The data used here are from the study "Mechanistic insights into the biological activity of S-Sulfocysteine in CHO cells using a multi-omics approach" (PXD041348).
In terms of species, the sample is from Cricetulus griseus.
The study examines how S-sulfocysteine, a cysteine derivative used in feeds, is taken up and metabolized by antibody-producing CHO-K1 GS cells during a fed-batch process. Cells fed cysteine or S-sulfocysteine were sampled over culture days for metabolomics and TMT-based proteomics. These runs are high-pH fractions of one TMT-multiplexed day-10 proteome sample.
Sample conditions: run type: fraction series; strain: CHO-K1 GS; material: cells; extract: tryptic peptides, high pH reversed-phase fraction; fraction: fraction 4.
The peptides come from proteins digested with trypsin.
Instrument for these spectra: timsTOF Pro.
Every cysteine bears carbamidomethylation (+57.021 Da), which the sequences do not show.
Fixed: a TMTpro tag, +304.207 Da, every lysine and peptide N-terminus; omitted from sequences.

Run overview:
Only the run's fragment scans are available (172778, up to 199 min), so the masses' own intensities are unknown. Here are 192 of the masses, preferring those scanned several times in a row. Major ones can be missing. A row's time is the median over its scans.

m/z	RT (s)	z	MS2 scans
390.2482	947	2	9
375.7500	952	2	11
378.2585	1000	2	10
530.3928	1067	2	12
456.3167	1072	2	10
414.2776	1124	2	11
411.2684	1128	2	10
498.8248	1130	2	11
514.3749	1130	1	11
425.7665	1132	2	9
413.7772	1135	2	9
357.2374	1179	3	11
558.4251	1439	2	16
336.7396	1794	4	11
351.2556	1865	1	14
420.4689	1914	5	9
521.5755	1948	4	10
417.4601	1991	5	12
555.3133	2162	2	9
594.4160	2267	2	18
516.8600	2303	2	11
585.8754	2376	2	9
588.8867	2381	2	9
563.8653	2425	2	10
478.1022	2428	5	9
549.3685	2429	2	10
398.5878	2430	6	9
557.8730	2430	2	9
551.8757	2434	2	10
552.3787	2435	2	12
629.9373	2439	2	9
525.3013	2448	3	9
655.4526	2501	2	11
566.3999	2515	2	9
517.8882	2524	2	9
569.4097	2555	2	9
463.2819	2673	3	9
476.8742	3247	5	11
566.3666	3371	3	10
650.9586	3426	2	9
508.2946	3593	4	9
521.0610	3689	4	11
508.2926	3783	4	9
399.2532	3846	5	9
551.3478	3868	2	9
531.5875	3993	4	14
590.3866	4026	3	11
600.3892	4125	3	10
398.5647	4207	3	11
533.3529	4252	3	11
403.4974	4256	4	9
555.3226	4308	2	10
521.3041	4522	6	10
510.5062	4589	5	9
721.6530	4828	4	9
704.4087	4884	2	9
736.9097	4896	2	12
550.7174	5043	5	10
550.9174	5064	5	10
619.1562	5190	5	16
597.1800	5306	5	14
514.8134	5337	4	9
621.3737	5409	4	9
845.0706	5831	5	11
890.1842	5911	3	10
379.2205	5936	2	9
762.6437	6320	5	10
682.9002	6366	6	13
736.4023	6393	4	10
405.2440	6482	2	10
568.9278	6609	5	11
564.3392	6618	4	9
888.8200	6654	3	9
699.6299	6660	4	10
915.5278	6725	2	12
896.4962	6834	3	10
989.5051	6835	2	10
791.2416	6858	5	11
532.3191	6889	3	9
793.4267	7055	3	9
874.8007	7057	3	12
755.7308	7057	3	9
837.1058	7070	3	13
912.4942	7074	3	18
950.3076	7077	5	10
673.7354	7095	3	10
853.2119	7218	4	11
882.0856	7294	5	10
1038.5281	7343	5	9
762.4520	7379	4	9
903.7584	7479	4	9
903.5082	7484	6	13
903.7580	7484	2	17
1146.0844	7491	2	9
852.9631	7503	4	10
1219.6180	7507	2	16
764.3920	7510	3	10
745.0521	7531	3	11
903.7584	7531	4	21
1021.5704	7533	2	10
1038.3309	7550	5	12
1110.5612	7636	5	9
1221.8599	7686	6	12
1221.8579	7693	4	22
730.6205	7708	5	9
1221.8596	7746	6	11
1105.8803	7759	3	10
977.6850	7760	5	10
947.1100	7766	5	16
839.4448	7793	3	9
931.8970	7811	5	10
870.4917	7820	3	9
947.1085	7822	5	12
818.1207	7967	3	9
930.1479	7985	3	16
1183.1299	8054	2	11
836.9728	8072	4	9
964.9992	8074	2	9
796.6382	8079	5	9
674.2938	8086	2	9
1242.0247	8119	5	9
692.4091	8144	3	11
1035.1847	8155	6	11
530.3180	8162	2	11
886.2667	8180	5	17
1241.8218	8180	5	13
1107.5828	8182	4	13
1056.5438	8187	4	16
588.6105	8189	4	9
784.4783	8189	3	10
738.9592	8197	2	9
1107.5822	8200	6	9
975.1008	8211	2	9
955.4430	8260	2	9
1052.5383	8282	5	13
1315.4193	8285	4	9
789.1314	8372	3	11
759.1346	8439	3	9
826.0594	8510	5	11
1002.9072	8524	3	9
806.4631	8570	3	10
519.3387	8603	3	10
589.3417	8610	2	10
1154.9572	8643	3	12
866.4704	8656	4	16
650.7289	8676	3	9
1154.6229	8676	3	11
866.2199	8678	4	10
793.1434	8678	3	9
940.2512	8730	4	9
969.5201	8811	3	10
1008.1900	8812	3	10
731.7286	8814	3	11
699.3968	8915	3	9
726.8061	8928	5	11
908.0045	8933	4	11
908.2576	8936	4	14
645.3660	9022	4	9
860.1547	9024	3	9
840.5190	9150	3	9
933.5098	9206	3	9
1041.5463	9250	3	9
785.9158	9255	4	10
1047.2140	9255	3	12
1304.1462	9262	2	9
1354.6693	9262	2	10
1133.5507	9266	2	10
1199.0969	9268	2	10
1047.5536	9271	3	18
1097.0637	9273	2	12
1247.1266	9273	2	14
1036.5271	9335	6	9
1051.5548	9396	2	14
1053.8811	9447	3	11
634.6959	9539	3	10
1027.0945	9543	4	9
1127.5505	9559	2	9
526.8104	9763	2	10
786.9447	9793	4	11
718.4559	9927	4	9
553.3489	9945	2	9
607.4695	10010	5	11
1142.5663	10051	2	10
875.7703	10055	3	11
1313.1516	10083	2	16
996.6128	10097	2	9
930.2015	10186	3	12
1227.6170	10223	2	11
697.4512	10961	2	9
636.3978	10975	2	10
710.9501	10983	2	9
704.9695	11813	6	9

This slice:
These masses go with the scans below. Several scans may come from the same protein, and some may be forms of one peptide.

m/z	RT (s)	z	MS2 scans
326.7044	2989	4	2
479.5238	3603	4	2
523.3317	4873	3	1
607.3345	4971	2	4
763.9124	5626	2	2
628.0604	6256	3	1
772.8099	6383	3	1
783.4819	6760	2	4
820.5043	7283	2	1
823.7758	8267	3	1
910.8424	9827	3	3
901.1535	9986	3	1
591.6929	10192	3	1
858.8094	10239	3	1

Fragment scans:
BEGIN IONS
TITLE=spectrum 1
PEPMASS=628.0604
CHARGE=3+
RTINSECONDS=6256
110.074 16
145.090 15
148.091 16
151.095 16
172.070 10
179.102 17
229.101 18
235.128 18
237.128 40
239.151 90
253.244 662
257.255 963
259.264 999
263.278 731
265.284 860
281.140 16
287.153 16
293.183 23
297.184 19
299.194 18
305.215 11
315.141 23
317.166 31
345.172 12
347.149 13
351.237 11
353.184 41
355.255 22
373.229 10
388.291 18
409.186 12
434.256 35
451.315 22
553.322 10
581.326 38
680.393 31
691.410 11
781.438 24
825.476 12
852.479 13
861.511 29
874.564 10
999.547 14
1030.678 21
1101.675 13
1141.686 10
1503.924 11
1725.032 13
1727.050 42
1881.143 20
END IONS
Matches:
1) EFVTAFKK | 0.90
Source protein: Protein disulfide-isomerase (H671_8g19557, A0A061HWS2)
Marked peaks: y1 451.315, y3 1030.678, b1 434.256, b2 581.326, b3 680.393, b4 781.438, b5 852.479, b6 999.547, a2 553.322, cleaved tag 305.215

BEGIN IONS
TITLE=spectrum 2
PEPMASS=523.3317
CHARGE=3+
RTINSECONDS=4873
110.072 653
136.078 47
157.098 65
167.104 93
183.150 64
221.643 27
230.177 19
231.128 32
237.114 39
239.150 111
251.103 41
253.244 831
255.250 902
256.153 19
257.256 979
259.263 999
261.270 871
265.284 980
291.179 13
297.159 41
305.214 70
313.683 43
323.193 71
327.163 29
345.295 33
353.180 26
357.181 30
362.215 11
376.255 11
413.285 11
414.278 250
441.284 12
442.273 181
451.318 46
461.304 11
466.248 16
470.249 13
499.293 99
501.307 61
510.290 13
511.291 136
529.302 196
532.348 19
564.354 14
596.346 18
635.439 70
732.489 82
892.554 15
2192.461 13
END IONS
Matches:
1) HSPPIPLAK | 0.99
Source protein: Protein disulfide-isomerase (H671_8g19557, A0A061HWS2)
Marked peaks: y1 451.318, y3 635.439, y4 732.489, b1 442.273, b1^2 221.643, b2 529.302, b3^2 313.683, b4^2 362.215, b2-18 511.291, b2-18^2 256.153, a1 414.278, a2 501.307, immonium H 110.072, cleaved tag 305.214

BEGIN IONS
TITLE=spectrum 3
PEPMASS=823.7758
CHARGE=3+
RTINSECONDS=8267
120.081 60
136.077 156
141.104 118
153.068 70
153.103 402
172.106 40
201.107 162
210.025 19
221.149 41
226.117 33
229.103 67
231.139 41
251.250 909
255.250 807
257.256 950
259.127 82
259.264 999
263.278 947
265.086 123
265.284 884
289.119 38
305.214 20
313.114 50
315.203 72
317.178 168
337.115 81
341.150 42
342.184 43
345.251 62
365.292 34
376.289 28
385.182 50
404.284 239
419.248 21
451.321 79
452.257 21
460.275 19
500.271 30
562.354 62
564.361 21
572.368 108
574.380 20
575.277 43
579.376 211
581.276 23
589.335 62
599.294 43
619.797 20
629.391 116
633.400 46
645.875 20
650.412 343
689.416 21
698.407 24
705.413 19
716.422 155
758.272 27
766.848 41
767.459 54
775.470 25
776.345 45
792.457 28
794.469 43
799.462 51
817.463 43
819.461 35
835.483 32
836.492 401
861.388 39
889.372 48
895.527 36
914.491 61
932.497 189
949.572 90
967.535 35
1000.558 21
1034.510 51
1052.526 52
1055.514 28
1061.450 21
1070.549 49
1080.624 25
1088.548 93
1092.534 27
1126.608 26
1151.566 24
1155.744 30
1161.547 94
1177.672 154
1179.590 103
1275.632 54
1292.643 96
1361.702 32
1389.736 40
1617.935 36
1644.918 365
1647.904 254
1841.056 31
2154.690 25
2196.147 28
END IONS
Matches:
1) VPAGSTDCSLPMIWAQK | 0.99
Source protein: RNA-binding protein RO60 (Ro60, A0A3L7HK29)
Marked peaks: y1 451.321, y2 579.376, y3 650.412, y4 836.492, y5 949.572, y6 1080.624, y7 1177.672, y7^2 589.335, y8^2 645.875, b1 404.284, b3 572.368, b4 629.391, b5 716.422, b6 817.463, b7 932.497, b8 1092.534, b10 1292.643, y2-17 562.354, y3-17 633.400, y4-17 819.461, b5-18 698.407, b6-18 799.462, b7-18 914.491, b9-18 1161.547, a1 376.289, int. PAG 226.117, int. LPM 342.184, int. PMIWA 599.294, cleaved tag 305.214

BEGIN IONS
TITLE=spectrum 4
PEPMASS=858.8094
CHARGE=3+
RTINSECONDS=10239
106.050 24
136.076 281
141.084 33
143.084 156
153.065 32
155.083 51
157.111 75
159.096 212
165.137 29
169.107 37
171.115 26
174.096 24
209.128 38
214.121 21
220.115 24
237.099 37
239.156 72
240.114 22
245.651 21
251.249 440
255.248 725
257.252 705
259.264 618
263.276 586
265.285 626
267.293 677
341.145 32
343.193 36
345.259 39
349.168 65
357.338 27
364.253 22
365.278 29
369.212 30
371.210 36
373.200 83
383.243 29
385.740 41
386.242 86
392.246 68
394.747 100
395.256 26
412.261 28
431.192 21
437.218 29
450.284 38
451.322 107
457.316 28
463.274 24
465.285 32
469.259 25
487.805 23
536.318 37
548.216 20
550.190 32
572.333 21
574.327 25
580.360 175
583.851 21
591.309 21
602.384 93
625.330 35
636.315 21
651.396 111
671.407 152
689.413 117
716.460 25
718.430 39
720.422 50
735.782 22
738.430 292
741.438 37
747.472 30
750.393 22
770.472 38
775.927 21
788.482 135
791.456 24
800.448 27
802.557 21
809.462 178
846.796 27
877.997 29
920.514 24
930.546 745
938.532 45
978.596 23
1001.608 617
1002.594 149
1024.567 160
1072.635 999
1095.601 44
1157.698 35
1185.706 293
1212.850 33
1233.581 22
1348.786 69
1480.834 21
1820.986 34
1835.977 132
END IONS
Matches:
1) SPISVAAAAIYMASQASAEK | 0.99
Source protein: Transcription initiation factor IIB (A0A8C2MXD7)
Marked peaks: y1 451.322, y2 580.360, y3 651.396, y4 738.430, y5 809.462, y6^2 469.259, y7 1024.567, y8 1095.601, b1 392.246, b3 602.384, b4 689.413, b5 788.482, b7 930.546, b8 1001.608, b9 1072.635, b10 1185.706, b11 1348.786, y4-18 720.422, y5-18 791.456, y6-17 920.514, b4-18 671.407, b5-18 770.472, a1 364.253, immonium Y 136.076

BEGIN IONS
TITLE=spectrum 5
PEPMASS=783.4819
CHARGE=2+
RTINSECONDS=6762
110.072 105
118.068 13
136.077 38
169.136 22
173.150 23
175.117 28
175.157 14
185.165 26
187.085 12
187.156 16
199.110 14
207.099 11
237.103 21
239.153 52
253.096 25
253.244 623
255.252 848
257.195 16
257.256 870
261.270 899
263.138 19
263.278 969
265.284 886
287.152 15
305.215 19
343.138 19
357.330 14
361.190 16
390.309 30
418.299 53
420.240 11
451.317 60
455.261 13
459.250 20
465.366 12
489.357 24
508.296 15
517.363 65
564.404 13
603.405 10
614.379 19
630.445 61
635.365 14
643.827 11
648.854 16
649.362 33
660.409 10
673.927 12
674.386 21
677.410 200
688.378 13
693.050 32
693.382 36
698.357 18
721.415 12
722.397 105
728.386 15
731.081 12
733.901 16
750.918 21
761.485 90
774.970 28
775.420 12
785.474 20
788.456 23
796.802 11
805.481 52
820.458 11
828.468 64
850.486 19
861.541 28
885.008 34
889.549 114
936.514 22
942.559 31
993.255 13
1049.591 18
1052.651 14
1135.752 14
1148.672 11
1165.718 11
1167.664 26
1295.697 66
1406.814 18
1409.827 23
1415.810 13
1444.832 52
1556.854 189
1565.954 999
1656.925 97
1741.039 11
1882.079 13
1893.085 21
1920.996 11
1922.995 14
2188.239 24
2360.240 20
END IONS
Matches:
1) LVLMQPEK | 0.90
Source protein: Protein disulfide-isomerase (H671_8g19557, A0A061HWS2)
Marked peaks: y1 451.317, y3 677.410, y4 805.481, y5 936.514, y6 1049.591, y7 1148.672, b1 418.299, b2 517.363, b3 630.445, b4 761.485, b5 889.549, y4-17 788.456, a1 390.309, parent-17^2 774.970, parent 1565.954, cleaved tag 305.215

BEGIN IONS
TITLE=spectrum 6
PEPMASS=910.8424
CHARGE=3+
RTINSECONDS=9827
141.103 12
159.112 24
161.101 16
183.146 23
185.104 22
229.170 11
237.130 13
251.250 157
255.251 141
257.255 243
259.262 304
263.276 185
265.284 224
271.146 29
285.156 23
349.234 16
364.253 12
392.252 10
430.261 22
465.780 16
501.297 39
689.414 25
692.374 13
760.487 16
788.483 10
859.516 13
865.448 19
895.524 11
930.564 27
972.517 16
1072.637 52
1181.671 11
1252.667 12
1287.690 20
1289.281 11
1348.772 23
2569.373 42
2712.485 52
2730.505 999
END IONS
Against scan 4, this peptide measures about 156.10 Da heavier. The peaks in common include that scan's b1, b4, b5, b7, b9 and b11.
Matches:
1) SPISVAAAAIYMASQASAEKR | 0.90
Source protein: Transcription initiation factor IIB (A0A8C2MXD7)
Marked peaks: y13^2 865.448, b1 392.252, b4 689.414, b5 788.483, b6 859.516, b7 930.564, b9 1072.637, b11 1348.772, a1 364.253, a5 760.487, parent 2730.505

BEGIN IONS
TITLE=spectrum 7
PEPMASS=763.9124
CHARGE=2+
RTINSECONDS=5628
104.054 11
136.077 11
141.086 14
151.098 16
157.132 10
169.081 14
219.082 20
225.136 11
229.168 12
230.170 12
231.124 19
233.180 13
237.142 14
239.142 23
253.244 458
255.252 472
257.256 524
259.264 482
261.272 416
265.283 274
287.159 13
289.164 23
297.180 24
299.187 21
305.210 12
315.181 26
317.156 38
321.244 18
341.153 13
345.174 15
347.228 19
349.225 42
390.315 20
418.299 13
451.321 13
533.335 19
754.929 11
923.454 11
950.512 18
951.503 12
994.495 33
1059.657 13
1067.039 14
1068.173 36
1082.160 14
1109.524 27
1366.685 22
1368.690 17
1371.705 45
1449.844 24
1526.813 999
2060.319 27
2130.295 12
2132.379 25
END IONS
Matches:
1) IDATSASMLASR | 0.90
Source protein: Protein disulfide-isomerase (H671_8g19557, A0A061HWS2)
Marked peaks: y9 923.454, y10 994.495, y11 1109.524, b1 418.299, b7 950.512, y3-18 315.181, parent 1526.813, immonium M 104.054

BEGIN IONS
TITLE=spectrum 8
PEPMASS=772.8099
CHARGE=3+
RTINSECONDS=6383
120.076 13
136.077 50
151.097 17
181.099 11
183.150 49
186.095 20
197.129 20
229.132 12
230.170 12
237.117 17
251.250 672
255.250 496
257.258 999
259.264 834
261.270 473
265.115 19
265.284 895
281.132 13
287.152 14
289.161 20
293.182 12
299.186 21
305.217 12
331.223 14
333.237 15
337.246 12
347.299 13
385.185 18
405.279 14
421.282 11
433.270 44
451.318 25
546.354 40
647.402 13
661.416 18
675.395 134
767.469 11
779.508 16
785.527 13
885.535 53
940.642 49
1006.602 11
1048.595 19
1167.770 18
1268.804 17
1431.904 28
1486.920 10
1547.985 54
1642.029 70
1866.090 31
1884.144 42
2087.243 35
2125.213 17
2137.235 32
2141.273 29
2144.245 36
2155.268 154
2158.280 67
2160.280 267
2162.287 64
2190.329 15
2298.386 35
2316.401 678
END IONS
Matches:
1) QLEPIYTNLGKK | 0.90
Source protein: Protein disulfide-isomerase (H671_8g19557, A0A061HWS2)
Marked peaks: y1 451.318, y3 940.642, y5 1167.770, y6 1268.804, y9 1642.029, y11 1884.144, b1 433.270, b2 546.354, b3 675.395, b5 885.535, b6 1048.595, b11 1866.090, a1 405.279, a3 647.402, parent 2316.401, immonium Y 136.077

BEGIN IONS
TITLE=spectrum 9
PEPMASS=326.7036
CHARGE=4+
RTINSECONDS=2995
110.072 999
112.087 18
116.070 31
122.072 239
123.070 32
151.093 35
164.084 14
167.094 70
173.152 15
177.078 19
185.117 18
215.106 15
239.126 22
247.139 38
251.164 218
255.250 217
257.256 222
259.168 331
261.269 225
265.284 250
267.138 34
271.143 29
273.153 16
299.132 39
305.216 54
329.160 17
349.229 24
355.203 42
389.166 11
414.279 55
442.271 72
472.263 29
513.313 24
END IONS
Matches:
1) HALPLVGHR | 0.80
Source protein: Protein disulfide-isomerase (H671_8g19557, A0A061HWS2), if the peptide is right
Marked peaks: b1 442.271, b2 513.313, a1 414.279, immonium H 110.072, immonium R-17 112.087, cleaved tag 305.216

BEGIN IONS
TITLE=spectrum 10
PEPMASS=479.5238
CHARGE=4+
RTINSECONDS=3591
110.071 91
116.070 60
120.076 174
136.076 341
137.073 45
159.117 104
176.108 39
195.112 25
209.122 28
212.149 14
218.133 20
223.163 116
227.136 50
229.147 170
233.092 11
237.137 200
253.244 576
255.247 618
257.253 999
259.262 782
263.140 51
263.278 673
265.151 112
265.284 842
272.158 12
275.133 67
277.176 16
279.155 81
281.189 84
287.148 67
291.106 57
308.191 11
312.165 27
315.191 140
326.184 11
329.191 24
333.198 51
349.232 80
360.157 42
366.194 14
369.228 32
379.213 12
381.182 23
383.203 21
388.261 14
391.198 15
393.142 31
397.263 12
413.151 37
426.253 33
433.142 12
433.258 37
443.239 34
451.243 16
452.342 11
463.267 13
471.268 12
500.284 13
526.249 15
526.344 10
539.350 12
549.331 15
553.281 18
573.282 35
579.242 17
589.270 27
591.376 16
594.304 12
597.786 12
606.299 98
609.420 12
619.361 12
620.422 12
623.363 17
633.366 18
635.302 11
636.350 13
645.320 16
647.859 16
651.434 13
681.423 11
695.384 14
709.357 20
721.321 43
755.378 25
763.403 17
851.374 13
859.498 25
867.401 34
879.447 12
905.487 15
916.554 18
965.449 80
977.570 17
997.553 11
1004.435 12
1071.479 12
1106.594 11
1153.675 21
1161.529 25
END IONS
Matches:
1) KGRPFDYNGPR | 0.90
Source protein: Protein disulfide-isomerase (H671_8g19557, A0A061HWS2)
Marked peaks: y3 329.191, y4 443.239, y5 606.299, y6 721.321, y8 965.449, y3-17 312.165, y5-17 589.270, y7-17 851.374, y10-17 1161.529, immonium Y 136.076

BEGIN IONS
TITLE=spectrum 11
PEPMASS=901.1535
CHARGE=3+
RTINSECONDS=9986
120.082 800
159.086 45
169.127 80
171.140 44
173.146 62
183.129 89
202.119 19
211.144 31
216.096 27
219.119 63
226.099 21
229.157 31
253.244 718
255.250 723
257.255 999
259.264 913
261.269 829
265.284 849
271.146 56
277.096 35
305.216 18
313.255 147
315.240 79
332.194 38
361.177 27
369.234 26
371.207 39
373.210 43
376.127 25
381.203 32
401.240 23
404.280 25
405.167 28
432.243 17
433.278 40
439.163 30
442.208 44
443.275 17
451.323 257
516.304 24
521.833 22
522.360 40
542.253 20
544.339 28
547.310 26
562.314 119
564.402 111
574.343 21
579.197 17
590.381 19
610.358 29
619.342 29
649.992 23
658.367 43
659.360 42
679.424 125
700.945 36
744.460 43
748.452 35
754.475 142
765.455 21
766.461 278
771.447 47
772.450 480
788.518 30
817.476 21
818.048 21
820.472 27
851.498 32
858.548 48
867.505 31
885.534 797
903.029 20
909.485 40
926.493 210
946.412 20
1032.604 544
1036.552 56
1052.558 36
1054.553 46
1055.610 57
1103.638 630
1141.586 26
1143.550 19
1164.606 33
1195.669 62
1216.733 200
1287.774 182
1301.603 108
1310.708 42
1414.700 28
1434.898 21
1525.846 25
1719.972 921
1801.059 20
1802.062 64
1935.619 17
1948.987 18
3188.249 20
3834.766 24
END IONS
Matches:
1) QEPLLFALAICSQCSDIK | 0.99
Source protein: RNA-binding protein RO60 (Ro60, A0A3L7HK29)
Marked peaks: y1 451.323, y2 564.402, y3 679.424, y4 766.461, y5 926.493, y6 1054.553, y7 1141.586, y8 1301.603, y9 1414.700, b1 433.278, b2 562.314, b3 659.360, b4 772.450, b5 885.534, b6 1032.604, b7 1103.638, b8 1216.733, b9 1287.774, y4-18 748.452, y6-18 1036.552, a4 744.460, int. LFA 332.194, int. CSQ 376.127, immonium F 120.082, cleaved tag 305.216

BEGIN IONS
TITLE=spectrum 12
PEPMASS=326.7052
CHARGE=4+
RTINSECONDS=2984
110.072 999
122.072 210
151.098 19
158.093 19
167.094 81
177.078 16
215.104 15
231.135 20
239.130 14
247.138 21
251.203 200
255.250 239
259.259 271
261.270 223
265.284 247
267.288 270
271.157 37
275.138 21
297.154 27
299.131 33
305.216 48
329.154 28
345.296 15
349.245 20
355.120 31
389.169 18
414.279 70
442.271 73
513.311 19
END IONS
Matches:
1) HALPLVGHR | 0.80
Source protein: Protein disulfide-isomerase (H671_8g19557, A0A061HWS2), if the peptide is right
Marked peaks: b1 442.271, b2 513.311, y1-17 158.093, a1 414.279, immonium H 110.072, cleaved tag 305.216

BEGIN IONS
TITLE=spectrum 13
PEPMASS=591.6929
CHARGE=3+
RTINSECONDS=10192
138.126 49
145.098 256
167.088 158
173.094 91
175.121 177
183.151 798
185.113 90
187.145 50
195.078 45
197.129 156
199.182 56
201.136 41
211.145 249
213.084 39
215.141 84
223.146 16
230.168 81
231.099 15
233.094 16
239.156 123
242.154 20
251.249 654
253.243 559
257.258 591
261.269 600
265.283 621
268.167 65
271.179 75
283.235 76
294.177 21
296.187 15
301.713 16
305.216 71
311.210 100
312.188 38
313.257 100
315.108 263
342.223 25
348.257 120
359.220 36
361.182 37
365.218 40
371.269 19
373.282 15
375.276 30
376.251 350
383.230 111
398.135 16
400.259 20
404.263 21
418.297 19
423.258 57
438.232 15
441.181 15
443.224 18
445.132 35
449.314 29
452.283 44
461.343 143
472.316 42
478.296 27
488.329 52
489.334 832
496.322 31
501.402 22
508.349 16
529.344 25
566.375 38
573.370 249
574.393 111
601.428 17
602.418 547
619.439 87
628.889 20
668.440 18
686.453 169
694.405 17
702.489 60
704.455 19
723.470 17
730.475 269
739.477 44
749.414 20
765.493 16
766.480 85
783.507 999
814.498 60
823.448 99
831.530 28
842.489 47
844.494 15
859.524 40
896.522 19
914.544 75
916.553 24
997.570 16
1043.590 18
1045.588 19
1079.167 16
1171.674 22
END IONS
Matches:
1) ALLQEMPLTALLR | 0.99
Source protein: RNA-binding protein RO60 (Ro60, A0A3L7HK29)
Marked peaks: y1 175.121, y5 573.370, y6 686.453, y7 783.507, y8 914.544, y9 1043.590, b1 376.251, b2 489.334, b3 602.418, b4 730.475, b5 859.524, y2-17 271.179, y6-18 668.440, y7-18 765.493, y7-17 766.480, b5-17 842.489, a1 348.257, a2 461.343, int. PLT 312.188, int. PLTA 383.230, cleaved tag 305.216

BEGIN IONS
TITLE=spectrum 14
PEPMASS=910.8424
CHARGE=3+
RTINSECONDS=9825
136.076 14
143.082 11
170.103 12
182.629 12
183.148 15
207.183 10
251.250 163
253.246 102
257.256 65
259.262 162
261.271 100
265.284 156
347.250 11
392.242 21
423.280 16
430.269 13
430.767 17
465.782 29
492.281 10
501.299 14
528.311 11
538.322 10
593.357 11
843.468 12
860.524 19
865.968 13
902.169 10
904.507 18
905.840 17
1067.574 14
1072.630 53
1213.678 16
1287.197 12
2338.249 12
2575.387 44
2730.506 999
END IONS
Matches:
1) SPISVAAAAIYMASQASAEKR | 0.60
Source protein: Transcription initiation factor IIB (A0A8C2MXD7), if the peptide is right
Marked peaks: b1 392.242, b9 1072.630, y7-18^2 538.322, parent 2730.506, immonium Y 136.076

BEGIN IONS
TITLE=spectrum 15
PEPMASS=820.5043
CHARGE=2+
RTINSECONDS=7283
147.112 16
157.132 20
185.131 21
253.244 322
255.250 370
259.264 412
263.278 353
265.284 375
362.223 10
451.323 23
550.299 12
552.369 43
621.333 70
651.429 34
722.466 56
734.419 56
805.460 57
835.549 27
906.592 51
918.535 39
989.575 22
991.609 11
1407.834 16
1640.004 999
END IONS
Matches:
1) GGMAIALAVTK | 0.90
Source protein: RNA-binding protein RO60 (Ro60, A0A3L7HK29)
Marked peaks: y1 451.323, y2 552.369, y3 651.429, y4 722.466, y5 835.549, y6 906.592, b3 550.299, b4 621.333, b5 734.419, b6 805.460, b7 918.535, b8 989.575, parent 1640.004

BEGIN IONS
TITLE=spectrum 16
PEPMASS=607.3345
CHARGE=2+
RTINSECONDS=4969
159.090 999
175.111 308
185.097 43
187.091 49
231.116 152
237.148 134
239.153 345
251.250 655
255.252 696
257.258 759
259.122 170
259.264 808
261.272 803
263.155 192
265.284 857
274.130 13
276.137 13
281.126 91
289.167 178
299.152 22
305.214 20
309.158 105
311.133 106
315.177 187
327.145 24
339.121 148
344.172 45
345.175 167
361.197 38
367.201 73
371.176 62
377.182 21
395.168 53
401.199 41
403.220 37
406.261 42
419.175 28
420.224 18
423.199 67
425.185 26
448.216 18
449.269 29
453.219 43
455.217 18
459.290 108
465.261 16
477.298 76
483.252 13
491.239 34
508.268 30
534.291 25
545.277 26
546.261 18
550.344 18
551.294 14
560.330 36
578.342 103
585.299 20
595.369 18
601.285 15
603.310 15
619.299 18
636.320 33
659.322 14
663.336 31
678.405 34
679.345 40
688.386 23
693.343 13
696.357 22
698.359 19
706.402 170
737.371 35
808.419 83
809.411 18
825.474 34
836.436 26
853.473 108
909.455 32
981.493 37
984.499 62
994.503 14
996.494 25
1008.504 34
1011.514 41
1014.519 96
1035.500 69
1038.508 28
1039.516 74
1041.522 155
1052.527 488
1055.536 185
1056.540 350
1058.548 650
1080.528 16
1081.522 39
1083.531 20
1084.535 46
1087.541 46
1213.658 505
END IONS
Matches:
1) TATQFWR | 0.99
Source protein: Protein disulfide-isomerase (H671_8g19557, A0A061HWS2)
Marked peaks: y2 361.197, y3 508.268, y4 636.320, y5 737.371, b1 406.261, b2 477.298, b3 578.342, b4 706.402, b5 853.473, y2-17 344.172, y3-17 491.239, y4-17 619.299, b2-18 459.290, b3-18 560.330, b4-18 688.386, b5-17 836.436, a3 550.344, a4 678.405, a5 825.474, parent 1213.658, immonium W 159.090, cleaved tag 305.214

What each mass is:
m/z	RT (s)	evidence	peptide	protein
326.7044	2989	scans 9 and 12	HALPLVGHR (uncertain)	Protein disulfide-isomerase (A0A061HWS2), if the peptide is right
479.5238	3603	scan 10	KGRPFDYNGPR	Protein disulfide-isomerase (A0A061HWS2)
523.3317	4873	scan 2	HSPPIPLAK	Protein disulfide-isomerase (A0A061HWS2)
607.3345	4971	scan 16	TATQFWR	Protein disulfide-isomerase (A0A061HWS2)
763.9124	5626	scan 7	IDATSASMLASR	Protein disulfide-isomerase (A0A061HWS2)
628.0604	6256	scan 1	EFVTAFKK	Protein disulfide-isomerase (A0A061HWS2)
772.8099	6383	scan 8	QLEPIYTNLGKK	Protein disulfide-isomerase (A0A061HWS2)
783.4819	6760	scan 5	LVLMQPEK	Protein disulfide-isomerase (A0A061HWS2)
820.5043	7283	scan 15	GGMAIALAVTK	Ro60
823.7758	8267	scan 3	VPAGSTDCSLPMIWAQK	Ro60
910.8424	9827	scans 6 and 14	SPISVAAAAIYMASQASAEKR	Transcription initiation factor IIB (A0A8C2MXD7)
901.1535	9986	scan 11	QEPLLFALAICSQCSDIK	Ro60
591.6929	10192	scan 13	ALLQEMPLTALLR	Ro60
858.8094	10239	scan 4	SPISVAAAAIYMASQASAEK	Transcription initiation factor IIB (A0A8C2MXD7)

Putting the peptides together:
- Scans 1, 2, 5, 7, 8, 10 and 16: 7 peptides of Protein disulfide-isomerase (H671_8g19557, A0A061HWS2). These scans cover residues 845-856, 951-959, 985-995, 1080-1087, 1154-1160, 1225-1232 and 1285-1296 of its 1370 residues. Scans 9 and 12 may belong here too.
- Scans 3, 11, 13 and 15: 4 peptides of RNA-binding protein RO60 (Ro60, A0A3L7HK29). These scans cover residues 89-106, 160-170, 271-283 and 440-456 of its 538 residues.
- Scans 4 and 6: 2 peptides of Transcription initiation factor IIB (A0A8C2MXD7). These scans cover residues 296-316 of its 363 residues. Scan 14 may belong here too.